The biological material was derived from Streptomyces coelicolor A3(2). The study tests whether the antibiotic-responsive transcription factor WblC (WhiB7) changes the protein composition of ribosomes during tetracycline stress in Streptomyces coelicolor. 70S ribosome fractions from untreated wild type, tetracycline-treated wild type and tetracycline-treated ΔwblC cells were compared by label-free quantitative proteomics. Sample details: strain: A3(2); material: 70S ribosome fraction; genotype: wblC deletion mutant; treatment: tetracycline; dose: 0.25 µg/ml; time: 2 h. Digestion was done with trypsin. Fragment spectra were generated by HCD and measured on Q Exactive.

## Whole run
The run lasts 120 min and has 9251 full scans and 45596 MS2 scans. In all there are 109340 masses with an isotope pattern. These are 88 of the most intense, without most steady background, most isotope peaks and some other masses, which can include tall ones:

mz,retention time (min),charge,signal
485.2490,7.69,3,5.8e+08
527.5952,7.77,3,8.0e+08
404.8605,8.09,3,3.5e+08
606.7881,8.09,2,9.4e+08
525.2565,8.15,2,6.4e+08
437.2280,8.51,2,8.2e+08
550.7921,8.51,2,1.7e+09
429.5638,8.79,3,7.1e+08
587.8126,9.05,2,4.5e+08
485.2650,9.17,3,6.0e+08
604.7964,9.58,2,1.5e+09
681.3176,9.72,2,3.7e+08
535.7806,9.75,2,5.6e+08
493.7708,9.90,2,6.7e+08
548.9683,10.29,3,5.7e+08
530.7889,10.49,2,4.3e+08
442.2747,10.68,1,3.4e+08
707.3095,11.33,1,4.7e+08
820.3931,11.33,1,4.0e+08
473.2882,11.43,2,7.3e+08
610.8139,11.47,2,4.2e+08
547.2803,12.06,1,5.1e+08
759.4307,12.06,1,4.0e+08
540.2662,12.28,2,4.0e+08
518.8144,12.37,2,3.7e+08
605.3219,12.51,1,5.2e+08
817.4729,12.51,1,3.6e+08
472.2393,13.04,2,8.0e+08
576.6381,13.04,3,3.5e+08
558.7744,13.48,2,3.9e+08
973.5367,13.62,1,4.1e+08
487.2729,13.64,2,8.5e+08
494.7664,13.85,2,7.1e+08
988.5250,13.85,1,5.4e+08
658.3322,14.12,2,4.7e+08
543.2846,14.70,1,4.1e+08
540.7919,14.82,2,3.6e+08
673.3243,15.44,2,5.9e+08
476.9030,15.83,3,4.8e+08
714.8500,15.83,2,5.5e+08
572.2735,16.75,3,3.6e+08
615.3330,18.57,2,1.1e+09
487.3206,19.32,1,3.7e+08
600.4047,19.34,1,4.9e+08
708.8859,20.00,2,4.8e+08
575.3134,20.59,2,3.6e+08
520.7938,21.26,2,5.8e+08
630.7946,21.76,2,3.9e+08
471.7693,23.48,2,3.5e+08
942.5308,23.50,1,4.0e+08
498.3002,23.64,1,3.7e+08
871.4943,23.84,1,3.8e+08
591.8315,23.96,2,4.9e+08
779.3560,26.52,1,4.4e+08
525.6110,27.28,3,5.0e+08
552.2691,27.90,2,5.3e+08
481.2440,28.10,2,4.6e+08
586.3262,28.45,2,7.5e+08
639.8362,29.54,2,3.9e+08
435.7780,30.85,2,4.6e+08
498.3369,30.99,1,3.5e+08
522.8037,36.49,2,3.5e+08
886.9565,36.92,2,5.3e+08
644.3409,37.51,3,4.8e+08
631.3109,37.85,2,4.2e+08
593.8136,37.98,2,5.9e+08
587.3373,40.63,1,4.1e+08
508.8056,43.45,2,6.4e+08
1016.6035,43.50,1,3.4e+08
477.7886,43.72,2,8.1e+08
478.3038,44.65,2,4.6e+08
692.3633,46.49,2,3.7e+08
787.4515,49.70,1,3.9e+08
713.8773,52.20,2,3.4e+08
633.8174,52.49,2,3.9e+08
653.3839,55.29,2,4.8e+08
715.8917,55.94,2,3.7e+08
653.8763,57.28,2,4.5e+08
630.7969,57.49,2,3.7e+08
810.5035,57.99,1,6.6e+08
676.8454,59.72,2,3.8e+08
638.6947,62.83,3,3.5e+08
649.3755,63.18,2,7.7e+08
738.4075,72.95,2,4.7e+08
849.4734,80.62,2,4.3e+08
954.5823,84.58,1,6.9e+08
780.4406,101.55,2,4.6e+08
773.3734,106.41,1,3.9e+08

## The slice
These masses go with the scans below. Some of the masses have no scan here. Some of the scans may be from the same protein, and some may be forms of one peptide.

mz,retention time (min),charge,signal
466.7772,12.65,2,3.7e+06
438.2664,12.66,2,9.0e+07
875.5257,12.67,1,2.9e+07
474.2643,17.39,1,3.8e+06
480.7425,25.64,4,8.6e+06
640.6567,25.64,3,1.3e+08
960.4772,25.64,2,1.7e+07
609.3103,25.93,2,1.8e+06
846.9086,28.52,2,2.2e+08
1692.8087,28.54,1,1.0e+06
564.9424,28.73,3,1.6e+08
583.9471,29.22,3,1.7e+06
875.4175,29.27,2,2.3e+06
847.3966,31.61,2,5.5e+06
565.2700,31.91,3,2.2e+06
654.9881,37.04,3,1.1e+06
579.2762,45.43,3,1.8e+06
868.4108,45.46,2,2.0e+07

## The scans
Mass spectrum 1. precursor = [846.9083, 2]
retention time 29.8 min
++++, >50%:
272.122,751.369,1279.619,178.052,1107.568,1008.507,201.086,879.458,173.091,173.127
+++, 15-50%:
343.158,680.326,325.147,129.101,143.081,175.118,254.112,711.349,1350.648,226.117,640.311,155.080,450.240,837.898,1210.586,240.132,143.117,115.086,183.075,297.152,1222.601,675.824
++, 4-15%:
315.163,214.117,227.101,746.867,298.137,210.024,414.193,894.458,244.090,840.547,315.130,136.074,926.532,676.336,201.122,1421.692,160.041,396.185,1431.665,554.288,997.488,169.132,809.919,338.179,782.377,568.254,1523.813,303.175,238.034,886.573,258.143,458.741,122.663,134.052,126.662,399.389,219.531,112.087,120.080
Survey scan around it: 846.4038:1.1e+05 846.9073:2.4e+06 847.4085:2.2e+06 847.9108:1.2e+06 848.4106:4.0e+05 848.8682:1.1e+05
Peak annotations: 112.087 (imm. R-NH3), 115.086 (AA-CO internal), 120.080 (imm. F), 143.081 (AA internal), 173.091 (a2), 175.118 (y1), 183.075 (b2-H2O), 201.086 (b2), 214.117 (AAA internal), 240.132 (EK-H2O internal), 244.090 (AGD internal), 254.112 (b3-H2O), 258.143 (EK internal), 272.122 (b3), 303.175 (y2), 315.163 (a4), 325.147 (b4-H2O), 343.158 (b4), 396.185 (b5-H2O), 414.193 (b5), 450.240 (y3), 554.288 (y9^2), 640.311 (y11^2), 675.824 (y12^2), 680.326 (y5), 711.349 (y13^2), 746.867 (y14^2), 751.369 (y6), 782.377 (y15^2), 837.898 (precursor-H2O^2), 879.458 (y7), 1008.507 (y8), 1107.568 (y9), 1222.601 (y10), 1279.619 (y11), 1350.648 (y12), 1421.692 (y13)
Leading candidate: EAAAAGDVEKATEFQR
Reliability: high
Protein: Small ribosomal subunit protein bS20 (rpsT, Q9RDM3)

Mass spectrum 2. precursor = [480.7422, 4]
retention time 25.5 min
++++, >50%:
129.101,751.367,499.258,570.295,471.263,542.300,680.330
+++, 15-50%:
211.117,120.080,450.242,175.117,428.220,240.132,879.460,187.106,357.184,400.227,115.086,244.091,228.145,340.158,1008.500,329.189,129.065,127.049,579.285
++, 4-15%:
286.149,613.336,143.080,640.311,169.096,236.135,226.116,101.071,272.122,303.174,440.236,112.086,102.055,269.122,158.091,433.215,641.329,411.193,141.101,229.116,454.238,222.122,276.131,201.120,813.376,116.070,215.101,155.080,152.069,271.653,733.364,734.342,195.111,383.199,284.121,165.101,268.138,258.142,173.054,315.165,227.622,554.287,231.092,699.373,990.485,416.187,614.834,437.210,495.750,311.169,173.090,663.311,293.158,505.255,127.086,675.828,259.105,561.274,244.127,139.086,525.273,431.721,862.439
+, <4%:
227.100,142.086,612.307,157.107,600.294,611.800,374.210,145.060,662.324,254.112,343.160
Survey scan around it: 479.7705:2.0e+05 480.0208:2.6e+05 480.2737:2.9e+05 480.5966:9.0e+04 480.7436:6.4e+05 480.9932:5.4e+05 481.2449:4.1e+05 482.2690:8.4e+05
Compared with scan 1, this peptide measures about 227.14 Da heavier. Recurring here: that scan's y3, y5, y6, y7, y8, y9^2, y11^2 and y12^2. Shifted by that mass: that scan's b2 to 428.220 (b4 here), b3 to 499.258 (b5 here), b4 to 570.295 (b6 here), b5 to 641.329 (b7 here).
Peak annotations: 101.071 (imm. Q), 102.055 (imm. E), 112.086 (imm. R-NH3), 115.086 (AA-CO internal), 120.080 (imm. F), 129.065 (AG internal), 143.080 (AA internal), 145.060 (GD-CO internal), 155.080 (AT-H2O internal), 157.107 (y1-H2O), 158.091 (y1-NH3), 173.054 (GD internal), 173.090 (AT internal), 175.117 (y1), 187.106 (DV-CO internal), 201.120 (VE-CO internal), 211.117 (b2-NH3), 215.101 (DV internal), 228.145 (b2), 229.116 (VE internal), 240.132 (EK-H2O internal), 244.091 (AGD internal), 254.112 (EAA-H2O internal), 258.142 (EK internal), 272.122 (EAA internal), 276.131 (FQ internal), 286.149 (y2-NH3), 303.174 (y2), 329.189 (a3), 340.158 (b3-NH3), 343.160 (EAAA internal), 357.184 (b3), 400.227 (a4), 411.193 (b4-NH3), 428.220 (b4), 431.721 (y7-NH3^2), 433.215 (y3-NH3), 440.236 (y7^2), 450.242 (y3), 471.263 (a5), 495.750 (y8-H2O^2), 499.258 (b5), 542.300 (a6), 554.287 (y9^2), 561.274 (y4-H2O), 570.295 (b6), 579.285 (y4), 611.800 (y10^2), 613.336 (a7), 640.311 (y11^2), 641.329 (b7), 662.324 (y5-H2O), 675.828 (y12^2), 680.330 (y5), 733.364 (y6-H2O), 734.342 (y6-NH3), 751.367 (y6), 813.376 (b9), 862.439 (y7-NH3), 879.460 (y7), 990.485 (y8-H2O), 1008.500 (y8)
Leading candidate: AREAAAAGDVEKATEFQR
Reliability: high
Protein: Small ribosomal subunit protein bS20 (rpsT, Q9RDM3)

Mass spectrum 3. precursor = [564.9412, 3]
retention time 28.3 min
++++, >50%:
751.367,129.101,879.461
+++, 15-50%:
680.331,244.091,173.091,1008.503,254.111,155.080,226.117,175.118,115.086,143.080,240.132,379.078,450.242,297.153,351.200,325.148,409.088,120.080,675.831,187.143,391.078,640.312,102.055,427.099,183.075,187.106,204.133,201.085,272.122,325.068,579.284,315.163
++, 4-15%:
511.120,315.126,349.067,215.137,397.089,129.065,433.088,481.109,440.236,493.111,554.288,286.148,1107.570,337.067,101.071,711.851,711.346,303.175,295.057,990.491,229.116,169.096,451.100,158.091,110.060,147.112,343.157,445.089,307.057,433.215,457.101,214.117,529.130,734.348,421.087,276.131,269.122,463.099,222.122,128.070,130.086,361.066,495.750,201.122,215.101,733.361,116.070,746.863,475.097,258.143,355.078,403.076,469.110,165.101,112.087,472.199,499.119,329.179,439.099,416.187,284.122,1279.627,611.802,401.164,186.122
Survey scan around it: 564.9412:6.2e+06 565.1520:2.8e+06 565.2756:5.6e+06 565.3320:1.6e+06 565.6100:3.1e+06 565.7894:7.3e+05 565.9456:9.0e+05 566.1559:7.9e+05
Same neutral mass as scan 1, in a different charge state. The peaks in common include that scan's y8, y9, y9^2, y11, y11^2, y12^2, y13^2 and y14^2.
Peak annotations: 101.071 (imm. Q), 102.055 (a1), 112.087 (imm. R-NH3), 115.086 (AA-CO internal), 120.080 (imm. F), 129.065 (AG internal), 143.080 (AA internal), 158.091 (y1-NH3), 173.091 (a2), 175.118 (y1), 183.075 (b2-H2O), 187.106 (DV-CO internal), 201.085 (b2), 201.122 (VE-CO internal), 214.117 (AAA internal), 215.101 (DV internal), 229.116 (VE internal), 240.132 (EK-H2O internal), 244.091 (AGD internal), 254.111 (b3-H2O), 258.143 (EK internal), 272.122 (b3), 276.131 (FQ internal), 286.148 (y2-NH3), 303.175 (y2), 315.126 (AAGD internal), 315.163 (a4), 325.148 (b4-H2O), 329.179 (EKA internal), 343.157 (b4), 401.164 (GDVE internal), 433.215 (y3-NH3), 440.236 (y7^2), 450.242 (y3), 495.750 (y8-H2O^2), 554.288 (y9^2), 579.284 (y4), 611.802 (y10^2), 640.312 (y11^2), 675.831 (y12^2), 680.331 (y5), 711.346 (y13^2), 711.851 (y13^2 13C), 733.361 (y6-H2O), 746.863 (y14^2), 751.367 (y6), 879.461 (y7), 990.491 (y8-H2O), 1008.503 (y8), 1107.570 (y9), 1279.627 (y11)
Leading candidate: EAAAAGDVEKATEFQR
Reliability: high
Protein: Small ribosomal subunit protein bS20 (rpsT, Q9RDM3)

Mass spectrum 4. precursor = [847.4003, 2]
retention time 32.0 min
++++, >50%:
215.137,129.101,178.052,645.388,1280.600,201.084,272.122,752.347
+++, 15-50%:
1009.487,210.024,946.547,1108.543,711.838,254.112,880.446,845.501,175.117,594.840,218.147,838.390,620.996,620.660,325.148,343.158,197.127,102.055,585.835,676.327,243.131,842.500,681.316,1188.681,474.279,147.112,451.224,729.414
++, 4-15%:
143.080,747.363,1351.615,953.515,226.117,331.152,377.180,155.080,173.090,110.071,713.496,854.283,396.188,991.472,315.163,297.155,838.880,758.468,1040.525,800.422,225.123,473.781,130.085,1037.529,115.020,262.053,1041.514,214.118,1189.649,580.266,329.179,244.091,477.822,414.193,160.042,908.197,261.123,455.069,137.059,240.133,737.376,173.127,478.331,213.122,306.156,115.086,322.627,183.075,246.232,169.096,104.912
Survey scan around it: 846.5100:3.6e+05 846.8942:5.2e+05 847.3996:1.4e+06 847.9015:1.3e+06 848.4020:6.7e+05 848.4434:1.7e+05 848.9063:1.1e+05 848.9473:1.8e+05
Relative to scan 1, the neutral mass is about 0.98 Da heavier. Shared peaks include scan 1's b2, b3, b4, b5 and y1. Moved by the same mass: that scan's y3 to 451.224, y5 to 681.316, y6 to 752.347, y7 to 880.446, y8 to 1009.487.
Peak annotations: 102.055 (a1), 173.090 (a2), 175.117 (y1), 183.075 (b2-H2O), 201.084 (b2), 214.118 (AAA internal), 244.091 (AGD internal), 254.112 (b3-H2O), 272.122 (b3), 315.163 (a4), 325.148 (b4-H2O), 329.179 (EKA internal), 343.158 (b4), 396.188 (b5-H2O), 414.193 (b5), 451.224 (y3), 580.266 (y4), 676.327 (y12^2), 681.316 (y5), 711.838 (y13^2), 747.363 (y14^2), 752.347 (y6), 838.390 (precursor-H2O^2), 838.880 (precursor-NH3^2), 880.446 (y7), 991.472 (y8-H2O), 1009.487 (y8), 1108.543 (y9), 1280.600 (y11), 1351.615 (y12)
Leading candidate: EAAAAGDVEKATEFQ[Deamidated]R
Reliability: high
Protein: Small ribosomal subunit protein bS20 (rpsT, Q9RDM3)

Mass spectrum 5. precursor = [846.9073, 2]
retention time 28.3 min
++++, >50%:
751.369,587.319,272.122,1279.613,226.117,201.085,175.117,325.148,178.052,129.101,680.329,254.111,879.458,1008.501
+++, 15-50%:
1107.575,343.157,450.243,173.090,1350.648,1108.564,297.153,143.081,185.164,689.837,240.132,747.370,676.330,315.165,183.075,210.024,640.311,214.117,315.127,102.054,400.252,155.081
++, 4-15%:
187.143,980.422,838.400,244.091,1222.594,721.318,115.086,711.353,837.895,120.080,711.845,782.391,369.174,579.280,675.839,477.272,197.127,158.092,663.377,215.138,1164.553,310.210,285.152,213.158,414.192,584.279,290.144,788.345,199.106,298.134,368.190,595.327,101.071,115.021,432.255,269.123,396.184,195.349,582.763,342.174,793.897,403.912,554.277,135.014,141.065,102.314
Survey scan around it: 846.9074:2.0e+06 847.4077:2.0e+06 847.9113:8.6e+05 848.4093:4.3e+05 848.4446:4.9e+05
Same neutral mass as scan 3, at another charge and at about the same time. Shared peaks include scan 3's y7, y8, y9, y9^2, y11, y11^2, y12^2 and y13^2.
Peak annotations: 101.071 (imm. Q), 102.054 (a1), 115.086 (AA-CO internal), 120.080 (imm. F), 143.081 (AA internal), 158.092 (y1-NH3), 173.090 (a2), 175.117 (y1), 183.075 (b2-H2O), 201.085 (b2), 214.117 (AAA internal), 244.091 (AGD internal), 254.111 (b3-H2O), 272.122 (b3), 285.152 (AAAA internal), 315.127 (AAGD internal), 315.165 (a4), 325.148 (b4-H2O), 343.157 (b4), 396.184 (b5-H2O), 414.192 (b5), 450.243 (y3), 554.277 (y9^2), 579.280 (y4), 640.311 (y11^2), 675.839 (y12^2), 680.329 (y5), 711.353 (y13^2), 751.369 (y6), 782.391 (y15^2), 837.895 (precursor-H2O^2), 838.400 (precursor-NH3^2), 879.458 (y7), 1008.501 (y8), 1107.575 (y9), 1222.594 (y10), 1279.613 (y11), 1350.648 (y12)
Leading candidate: EAAAAGDVEKATEFQR
Reliability: high
Protein: Small ribosomal subunit protein bS20 (rpsT, Q9RDM3)

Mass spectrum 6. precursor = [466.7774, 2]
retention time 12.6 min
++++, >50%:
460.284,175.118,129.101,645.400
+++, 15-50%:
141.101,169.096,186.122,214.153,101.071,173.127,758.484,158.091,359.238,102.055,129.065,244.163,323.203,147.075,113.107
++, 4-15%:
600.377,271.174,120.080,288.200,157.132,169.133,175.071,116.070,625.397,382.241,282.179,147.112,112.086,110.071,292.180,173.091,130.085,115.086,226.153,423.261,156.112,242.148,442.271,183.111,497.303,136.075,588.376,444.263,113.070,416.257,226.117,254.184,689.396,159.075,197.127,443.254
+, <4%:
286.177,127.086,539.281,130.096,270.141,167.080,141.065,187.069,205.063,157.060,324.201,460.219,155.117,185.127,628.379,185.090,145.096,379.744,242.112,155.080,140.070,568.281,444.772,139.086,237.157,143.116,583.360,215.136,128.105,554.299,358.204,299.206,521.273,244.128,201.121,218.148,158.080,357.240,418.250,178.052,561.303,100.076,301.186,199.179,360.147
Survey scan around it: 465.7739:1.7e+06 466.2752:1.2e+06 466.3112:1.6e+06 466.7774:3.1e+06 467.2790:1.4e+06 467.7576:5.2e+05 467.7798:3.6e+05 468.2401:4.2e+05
Peak annotations: 112.086 (imm. R-NH3), 147.075 (a2), 157.060 (b2-H2O), 158.091 (y1-NH3), 175.071 (b2), 175.118 (y1), 270.141 (b3-H2O), 271.174 (y2-NH3), 288.200 (y2), 323.203 (y5^2), 358.204 (K[Carbamidomethyl]TA internal), 359.238 (y3), 379.744 (y6^2), 423.261 (y7^2), 442.271 (y4-H2O), 443.254 (y4-NH3), 460.284 (y4), 628.379 (y5-NH3), 645.400 (y5), 758.484 (y6)
Leading candidate: SSLK[Carbamidomethyl]TAIR
Reliability: medium
Protein: Small ribosomal subunit protein bS20 (rpsT, Q9RDM3), if the peptide is right

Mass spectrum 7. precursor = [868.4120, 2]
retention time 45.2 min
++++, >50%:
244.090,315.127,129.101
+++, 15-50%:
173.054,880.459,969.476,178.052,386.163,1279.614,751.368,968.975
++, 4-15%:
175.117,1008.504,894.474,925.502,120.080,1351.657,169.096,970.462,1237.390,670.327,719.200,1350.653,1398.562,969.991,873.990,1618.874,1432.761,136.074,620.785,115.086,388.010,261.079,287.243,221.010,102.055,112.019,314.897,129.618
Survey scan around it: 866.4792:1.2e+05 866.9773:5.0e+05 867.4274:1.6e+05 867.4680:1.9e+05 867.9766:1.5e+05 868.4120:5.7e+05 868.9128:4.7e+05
Compared with scan 1, the neutral mass is about 43.01 Da heavier. Recurring here: that scan's y1, y6, y8, y11 and y12. Shifted by that mass: that scan's b2 to 244.090, b3 to 315.127, b4 to 386.163.
Peak annotations: 102.055 (imm. E), 120.080 (imm. F), 173.054 (b1), 175.117 (y1), 244.090 (b2), 315.127 (b3), 386.163 (b4), 751.368 (y6), 1008.504 (y8), 1279.614 (y11), 1350.653 (y12), 1351.657 (y12 13C)
Leading candidate: [Carbamyl]-EAAAAGDVEKATEFQR
Reliability: fairly high
Protein: Small ribosomal subunit protein bS20 (rpsT, Q9RDM3)

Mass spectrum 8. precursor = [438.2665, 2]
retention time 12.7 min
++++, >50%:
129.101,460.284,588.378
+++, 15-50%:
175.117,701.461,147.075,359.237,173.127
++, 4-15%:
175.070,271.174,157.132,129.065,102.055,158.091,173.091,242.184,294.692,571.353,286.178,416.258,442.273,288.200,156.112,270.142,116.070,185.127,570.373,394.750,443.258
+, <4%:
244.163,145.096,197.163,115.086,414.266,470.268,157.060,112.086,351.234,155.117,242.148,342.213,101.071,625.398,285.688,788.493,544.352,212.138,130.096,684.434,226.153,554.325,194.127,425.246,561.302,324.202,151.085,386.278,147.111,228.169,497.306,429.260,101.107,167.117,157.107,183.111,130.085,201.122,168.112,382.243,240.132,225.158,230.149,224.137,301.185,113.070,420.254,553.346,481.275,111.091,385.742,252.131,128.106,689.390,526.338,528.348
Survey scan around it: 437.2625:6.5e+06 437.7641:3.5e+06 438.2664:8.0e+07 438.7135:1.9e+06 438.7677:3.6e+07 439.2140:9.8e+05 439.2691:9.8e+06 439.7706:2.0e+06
Peak annotations: 101.107 (imm. K), 112.086 (imm. R-NH3), 145.096 (TA-CO internal), 147.075 (a2), 157.060 (b2-H2O), 157.107 (y1-H2O), 157.132 (AI-CO internal), 158.091 (y1-NH3), 173.091 (TA internal), 173.127 (SL-CO internal), 175.070 (b2), 175.117 (y1), 183.111 (SL-H2O internal), 185.127 (AI internal), 201.122 (SL internal), 212.138 (KT-H2O internal), 230.149 (KT internal), 242.184 (LK internal), 270.142 (b3-H2O), 271.174 (y2-NH3), 285.688 (y5-H2O^2), 286.178 (y5-NH3^2), 288.200 (y2), 294.692 (y5^2), 301.185 (KTA internal), 342.213 (y3-NH3), 351.234 (y6^2), 359.237 (y3), 385.742 (y7-H2O^2), 394.750 (y7^2), 414.266 (LKTA internal), 429.260 (precursor-H2O^2), 442.273 (y4-H2O), 443.258 (y4-NH3), 460.284 (y4), 570.373 (y5-H2O), 571.353 (y5-NH3), 588.378 (y5), 684.434 (y6-NH3), 701.461 (y6), 788.493 (y7)
Leading candidate: SSLKTAIR
Reliability: high
Protein: Small ribosomal subunit protein bS20 (rpsT, Q9RDM3)

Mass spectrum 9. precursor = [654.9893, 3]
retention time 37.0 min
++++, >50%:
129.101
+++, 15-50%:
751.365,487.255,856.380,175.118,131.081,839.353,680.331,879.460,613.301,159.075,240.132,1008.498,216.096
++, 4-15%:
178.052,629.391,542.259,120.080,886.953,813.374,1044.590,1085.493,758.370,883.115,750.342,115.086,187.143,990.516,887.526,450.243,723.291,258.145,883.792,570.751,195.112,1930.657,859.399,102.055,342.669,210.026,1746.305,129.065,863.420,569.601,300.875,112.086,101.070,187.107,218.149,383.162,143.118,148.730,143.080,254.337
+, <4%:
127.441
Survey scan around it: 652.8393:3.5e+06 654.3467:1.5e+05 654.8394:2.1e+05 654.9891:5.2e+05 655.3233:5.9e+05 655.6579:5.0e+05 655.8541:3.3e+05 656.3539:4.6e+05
Compared with scan 2, the neutral mass is about 43.01 Da heavier. Shared peaks include scan 2's y1, y3, y5, y6, y7 and y8. Moved by the same mass: scan 2's b5 to 542.259, b6 to 613.301, b9 to 856.380.
Peak annotations: 101.070 (imm. Q), 102.055 (imm. E), 112.086 (imm. R-NH3), 120.080 (imm. F), 175.118 (y1), 342.669 (b7^2), 383.162 (b3-NH3), 450.243 (y3), 542.259 (b5), 613.301 (b6), 680.331 (y5), 751.365 (y6), 839.353 (b9-NH3), 856.380 (b9), 879.460 (y7), 1008.498 (y8)
Leading candidate: [Carbamyl]-AREAAAAGDVEKATEFQR
Reliability: fairly high
Protein: Small ribosomal subunit protein bS20 (rpsT, Q9RDM3)

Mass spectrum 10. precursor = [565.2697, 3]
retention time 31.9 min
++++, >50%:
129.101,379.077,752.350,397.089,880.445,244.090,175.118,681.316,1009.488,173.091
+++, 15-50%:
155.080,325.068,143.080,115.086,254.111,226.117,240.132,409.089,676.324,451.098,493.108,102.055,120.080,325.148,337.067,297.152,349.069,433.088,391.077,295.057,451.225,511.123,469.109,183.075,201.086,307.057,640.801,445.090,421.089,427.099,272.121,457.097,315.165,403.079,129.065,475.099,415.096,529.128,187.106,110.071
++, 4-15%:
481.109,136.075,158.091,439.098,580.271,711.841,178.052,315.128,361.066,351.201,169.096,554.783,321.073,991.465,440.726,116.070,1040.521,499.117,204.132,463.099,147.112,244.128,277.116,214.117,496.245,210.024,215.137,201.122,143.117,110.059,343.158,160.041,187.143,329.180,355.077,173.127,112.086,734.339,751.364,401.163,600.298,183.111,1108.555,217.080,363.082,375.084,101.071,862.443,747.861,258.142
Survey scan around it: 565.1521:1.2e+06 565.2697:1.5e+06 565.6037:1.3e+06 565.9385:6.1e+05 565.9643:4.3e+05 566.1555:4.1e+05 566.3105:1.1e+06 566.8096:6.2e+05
The same neutral mass as scan 4, at another charge and at about the same time. Shared peaks include that scan's y4, y5, y6, y7, y8, y9, y12^2 and y13^2.
Peak annotations: 102.055 (a1), 112.086 (imm. R-NH3), 120.080 (imm. F), 158.091 (y1-NH3), 173.091 (a2), 175.118 (y1), 183.075 (b2-H2O), 201.086 (b2), 214.117 (AAA internal), 226.117 (y3^2), 244.090 (AGD internal), 244.128 (a3), 254.111 (b3-H2O), 272.121 (b3), 315.128 (AAGD internal), 315.165 (a4), 325.148 (b4-H2O), 329.180 (EKA internal), 343.158 (b4), 401.163 (GDVE internal), 440.726 (y7^2), 451.225 (y3), 496.245 (y8-H2O^2), 554.783 (y9^2), 580.271 (y4), 640.801 (y11^2), 676.324 (y12^2), 681.316 (y5), 711.841 (y13^2), 734.339 (y6-H2O), 752.350 (y6), 862.443 (y7-H2O), 880.445 (y7), 1009.488 (y8), 1108.555 (y9)
Leading candidate: EAAAAGDVEKATEFQ[Deamidated]R
Reliability: high
Protein: Small ribosomal subunit protein bS20 (rpsT, Q9RDM3)

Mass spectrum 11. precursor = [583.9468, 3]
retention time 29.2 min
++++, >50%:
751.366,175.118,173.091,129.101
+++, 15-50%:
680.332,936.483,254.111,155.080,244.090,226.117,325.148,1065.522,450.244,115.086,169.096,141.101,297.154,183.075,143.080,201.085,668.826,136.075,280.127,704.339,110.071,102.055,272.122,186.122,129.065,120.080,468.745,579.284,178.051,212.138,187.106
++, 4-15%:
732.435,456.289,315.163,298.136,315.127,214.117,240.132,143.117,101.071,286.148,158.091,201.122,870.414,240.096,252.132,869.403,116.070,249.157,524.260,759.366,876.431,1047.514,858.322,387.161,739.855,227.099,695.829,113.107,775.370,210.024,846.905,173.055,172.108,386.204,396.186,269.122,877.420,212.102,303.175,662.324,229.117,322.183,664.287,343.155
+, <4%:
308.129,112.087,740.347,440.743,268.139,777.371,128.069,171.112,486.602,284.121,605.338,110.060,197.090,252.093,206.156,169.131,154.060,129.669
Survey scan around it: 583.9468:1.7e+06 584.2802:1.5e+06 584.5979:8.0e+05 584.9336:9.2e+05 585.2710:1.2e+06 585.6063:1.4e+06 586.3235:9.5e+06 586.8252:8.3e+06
Relative to scan 1, the neutral mass is about 57.02 Da heavier. Recurring here: that scan's b2, b3, b4, y1, y2, y3, y5 and y6. Shifted by that mass, divided by the ion's charge: that scan's y7 to 936.483, y8 to 1065.522, y11^2 to 668.826, y12^2 to 704.339, y13^2 to 739.855.
Peak annotations: 101.071 (imm. Q), 102.055 (a1), 112.087 (imm. R-NH3), 115.086 (AA-CO internal), 120.080 (imm. F), 129.065 (AG internal), 143.080 (AA internal), 158.091 (y1-NH3), 173.055 (GD internal), 173.091 (a2), 175.118 (y1), 183.075 (b2-H2O), 201.085 (b2), 201.122 (VE-CO internal), 214.117 (AAA internal), 229.117 (VE internal), 244.090 (AGD internal), 254.111 (b3-H2O), 272.122 (b3), 286.148 (y2-NH3), 303.175 (y2), 315.127 (AAGD internal), 315.163 (a4), 325.148 (b4-H2O), 343.155 (b4), 386.204 (EK[Carbamidomethyl]A internal), 396.186 (b5-H2O), 450.244 (y3), 468.745 (y7^2), 524.260 (y8-H2O^2), 579.284 (y4), 662.324 (y5-H2O), 668.826 (y11^2), 680.332 (y5), 695.829 (y12-NH3^2), 704.339 (y12^2), 739.855 (y13^2), 751.366 (y6), 775.370 (y14^2), 936.483 (y7), 1047.514 (y8-H2O), 1065.522 (y8)
Leading candidate: EAAAAGDVEK[Carbamidomethyl]ATEFQR
Reliability: fairly high
Protein: Small ribosomal subunit protein bS20 (rpsT, Q9RDM3)

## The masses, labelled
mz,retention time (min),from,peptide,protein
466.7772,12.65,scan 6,SSLK[Carbamidomethyl]TAIR (uncertain),"rpsT, if the peptide is right"
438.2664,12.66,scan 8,SSLKTAIR,rpsT
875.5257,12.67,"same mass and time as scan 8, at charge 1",SSLKTAIR,rpsT
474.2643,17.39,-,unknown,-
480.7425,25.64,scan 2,AREAAAAGDVEKATEFQR,rpsT
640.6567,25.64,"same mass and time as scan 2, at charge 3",AREAAAAGDVEKATEFQR,rpsT
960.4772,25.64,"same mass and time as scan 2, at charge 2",AREAAAAGDVEKATEFQR,rpsT
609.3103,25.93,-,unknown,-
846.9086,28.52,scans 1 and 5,EAAAAGDVEKATEFQR,rpsT
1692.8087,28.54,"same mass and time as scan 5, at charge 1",EAAAAGDVEKATEFQR,rpsT
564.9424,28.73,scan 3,EAAAAGDVEKATEFQR,rpsT
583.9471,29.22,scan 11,EAAAAGDVEK[Carbamidomethyl]ATEFQR,rpsT
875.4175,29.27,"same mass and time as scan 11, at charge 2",EAAAAGDVEK[Carbamidomethyl]ATEFQR,rpsT
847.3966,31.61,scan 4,EAAAAGDVEKATEFQ[Deamidated]R,rpsT
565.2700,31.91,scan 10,EAAAAGDVEKATEFQ[Deamidated]R,rpsT
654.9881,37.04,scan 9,[Carbamyl]-AREAAAAGDVEKATEFQR,rpsT
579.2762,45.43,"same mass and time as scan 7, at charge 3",[Carbamyl]-EAAAAGDVEKATEFQR,rpsT
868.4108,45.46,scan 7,[Carbamyl]-EAAAAGDVEKATEFQR,rpsT

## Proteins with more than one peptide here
- Scans 1, 2, 3, 4, 5, 7, 8, 9, 10 and 11: 3 peptides of Small ribosomal subunit protein bS20 (rpsT, Q9RDM3). These scans cover residues 26-33 and 35-52 of its 88 residues. Scan 6 may belong here too.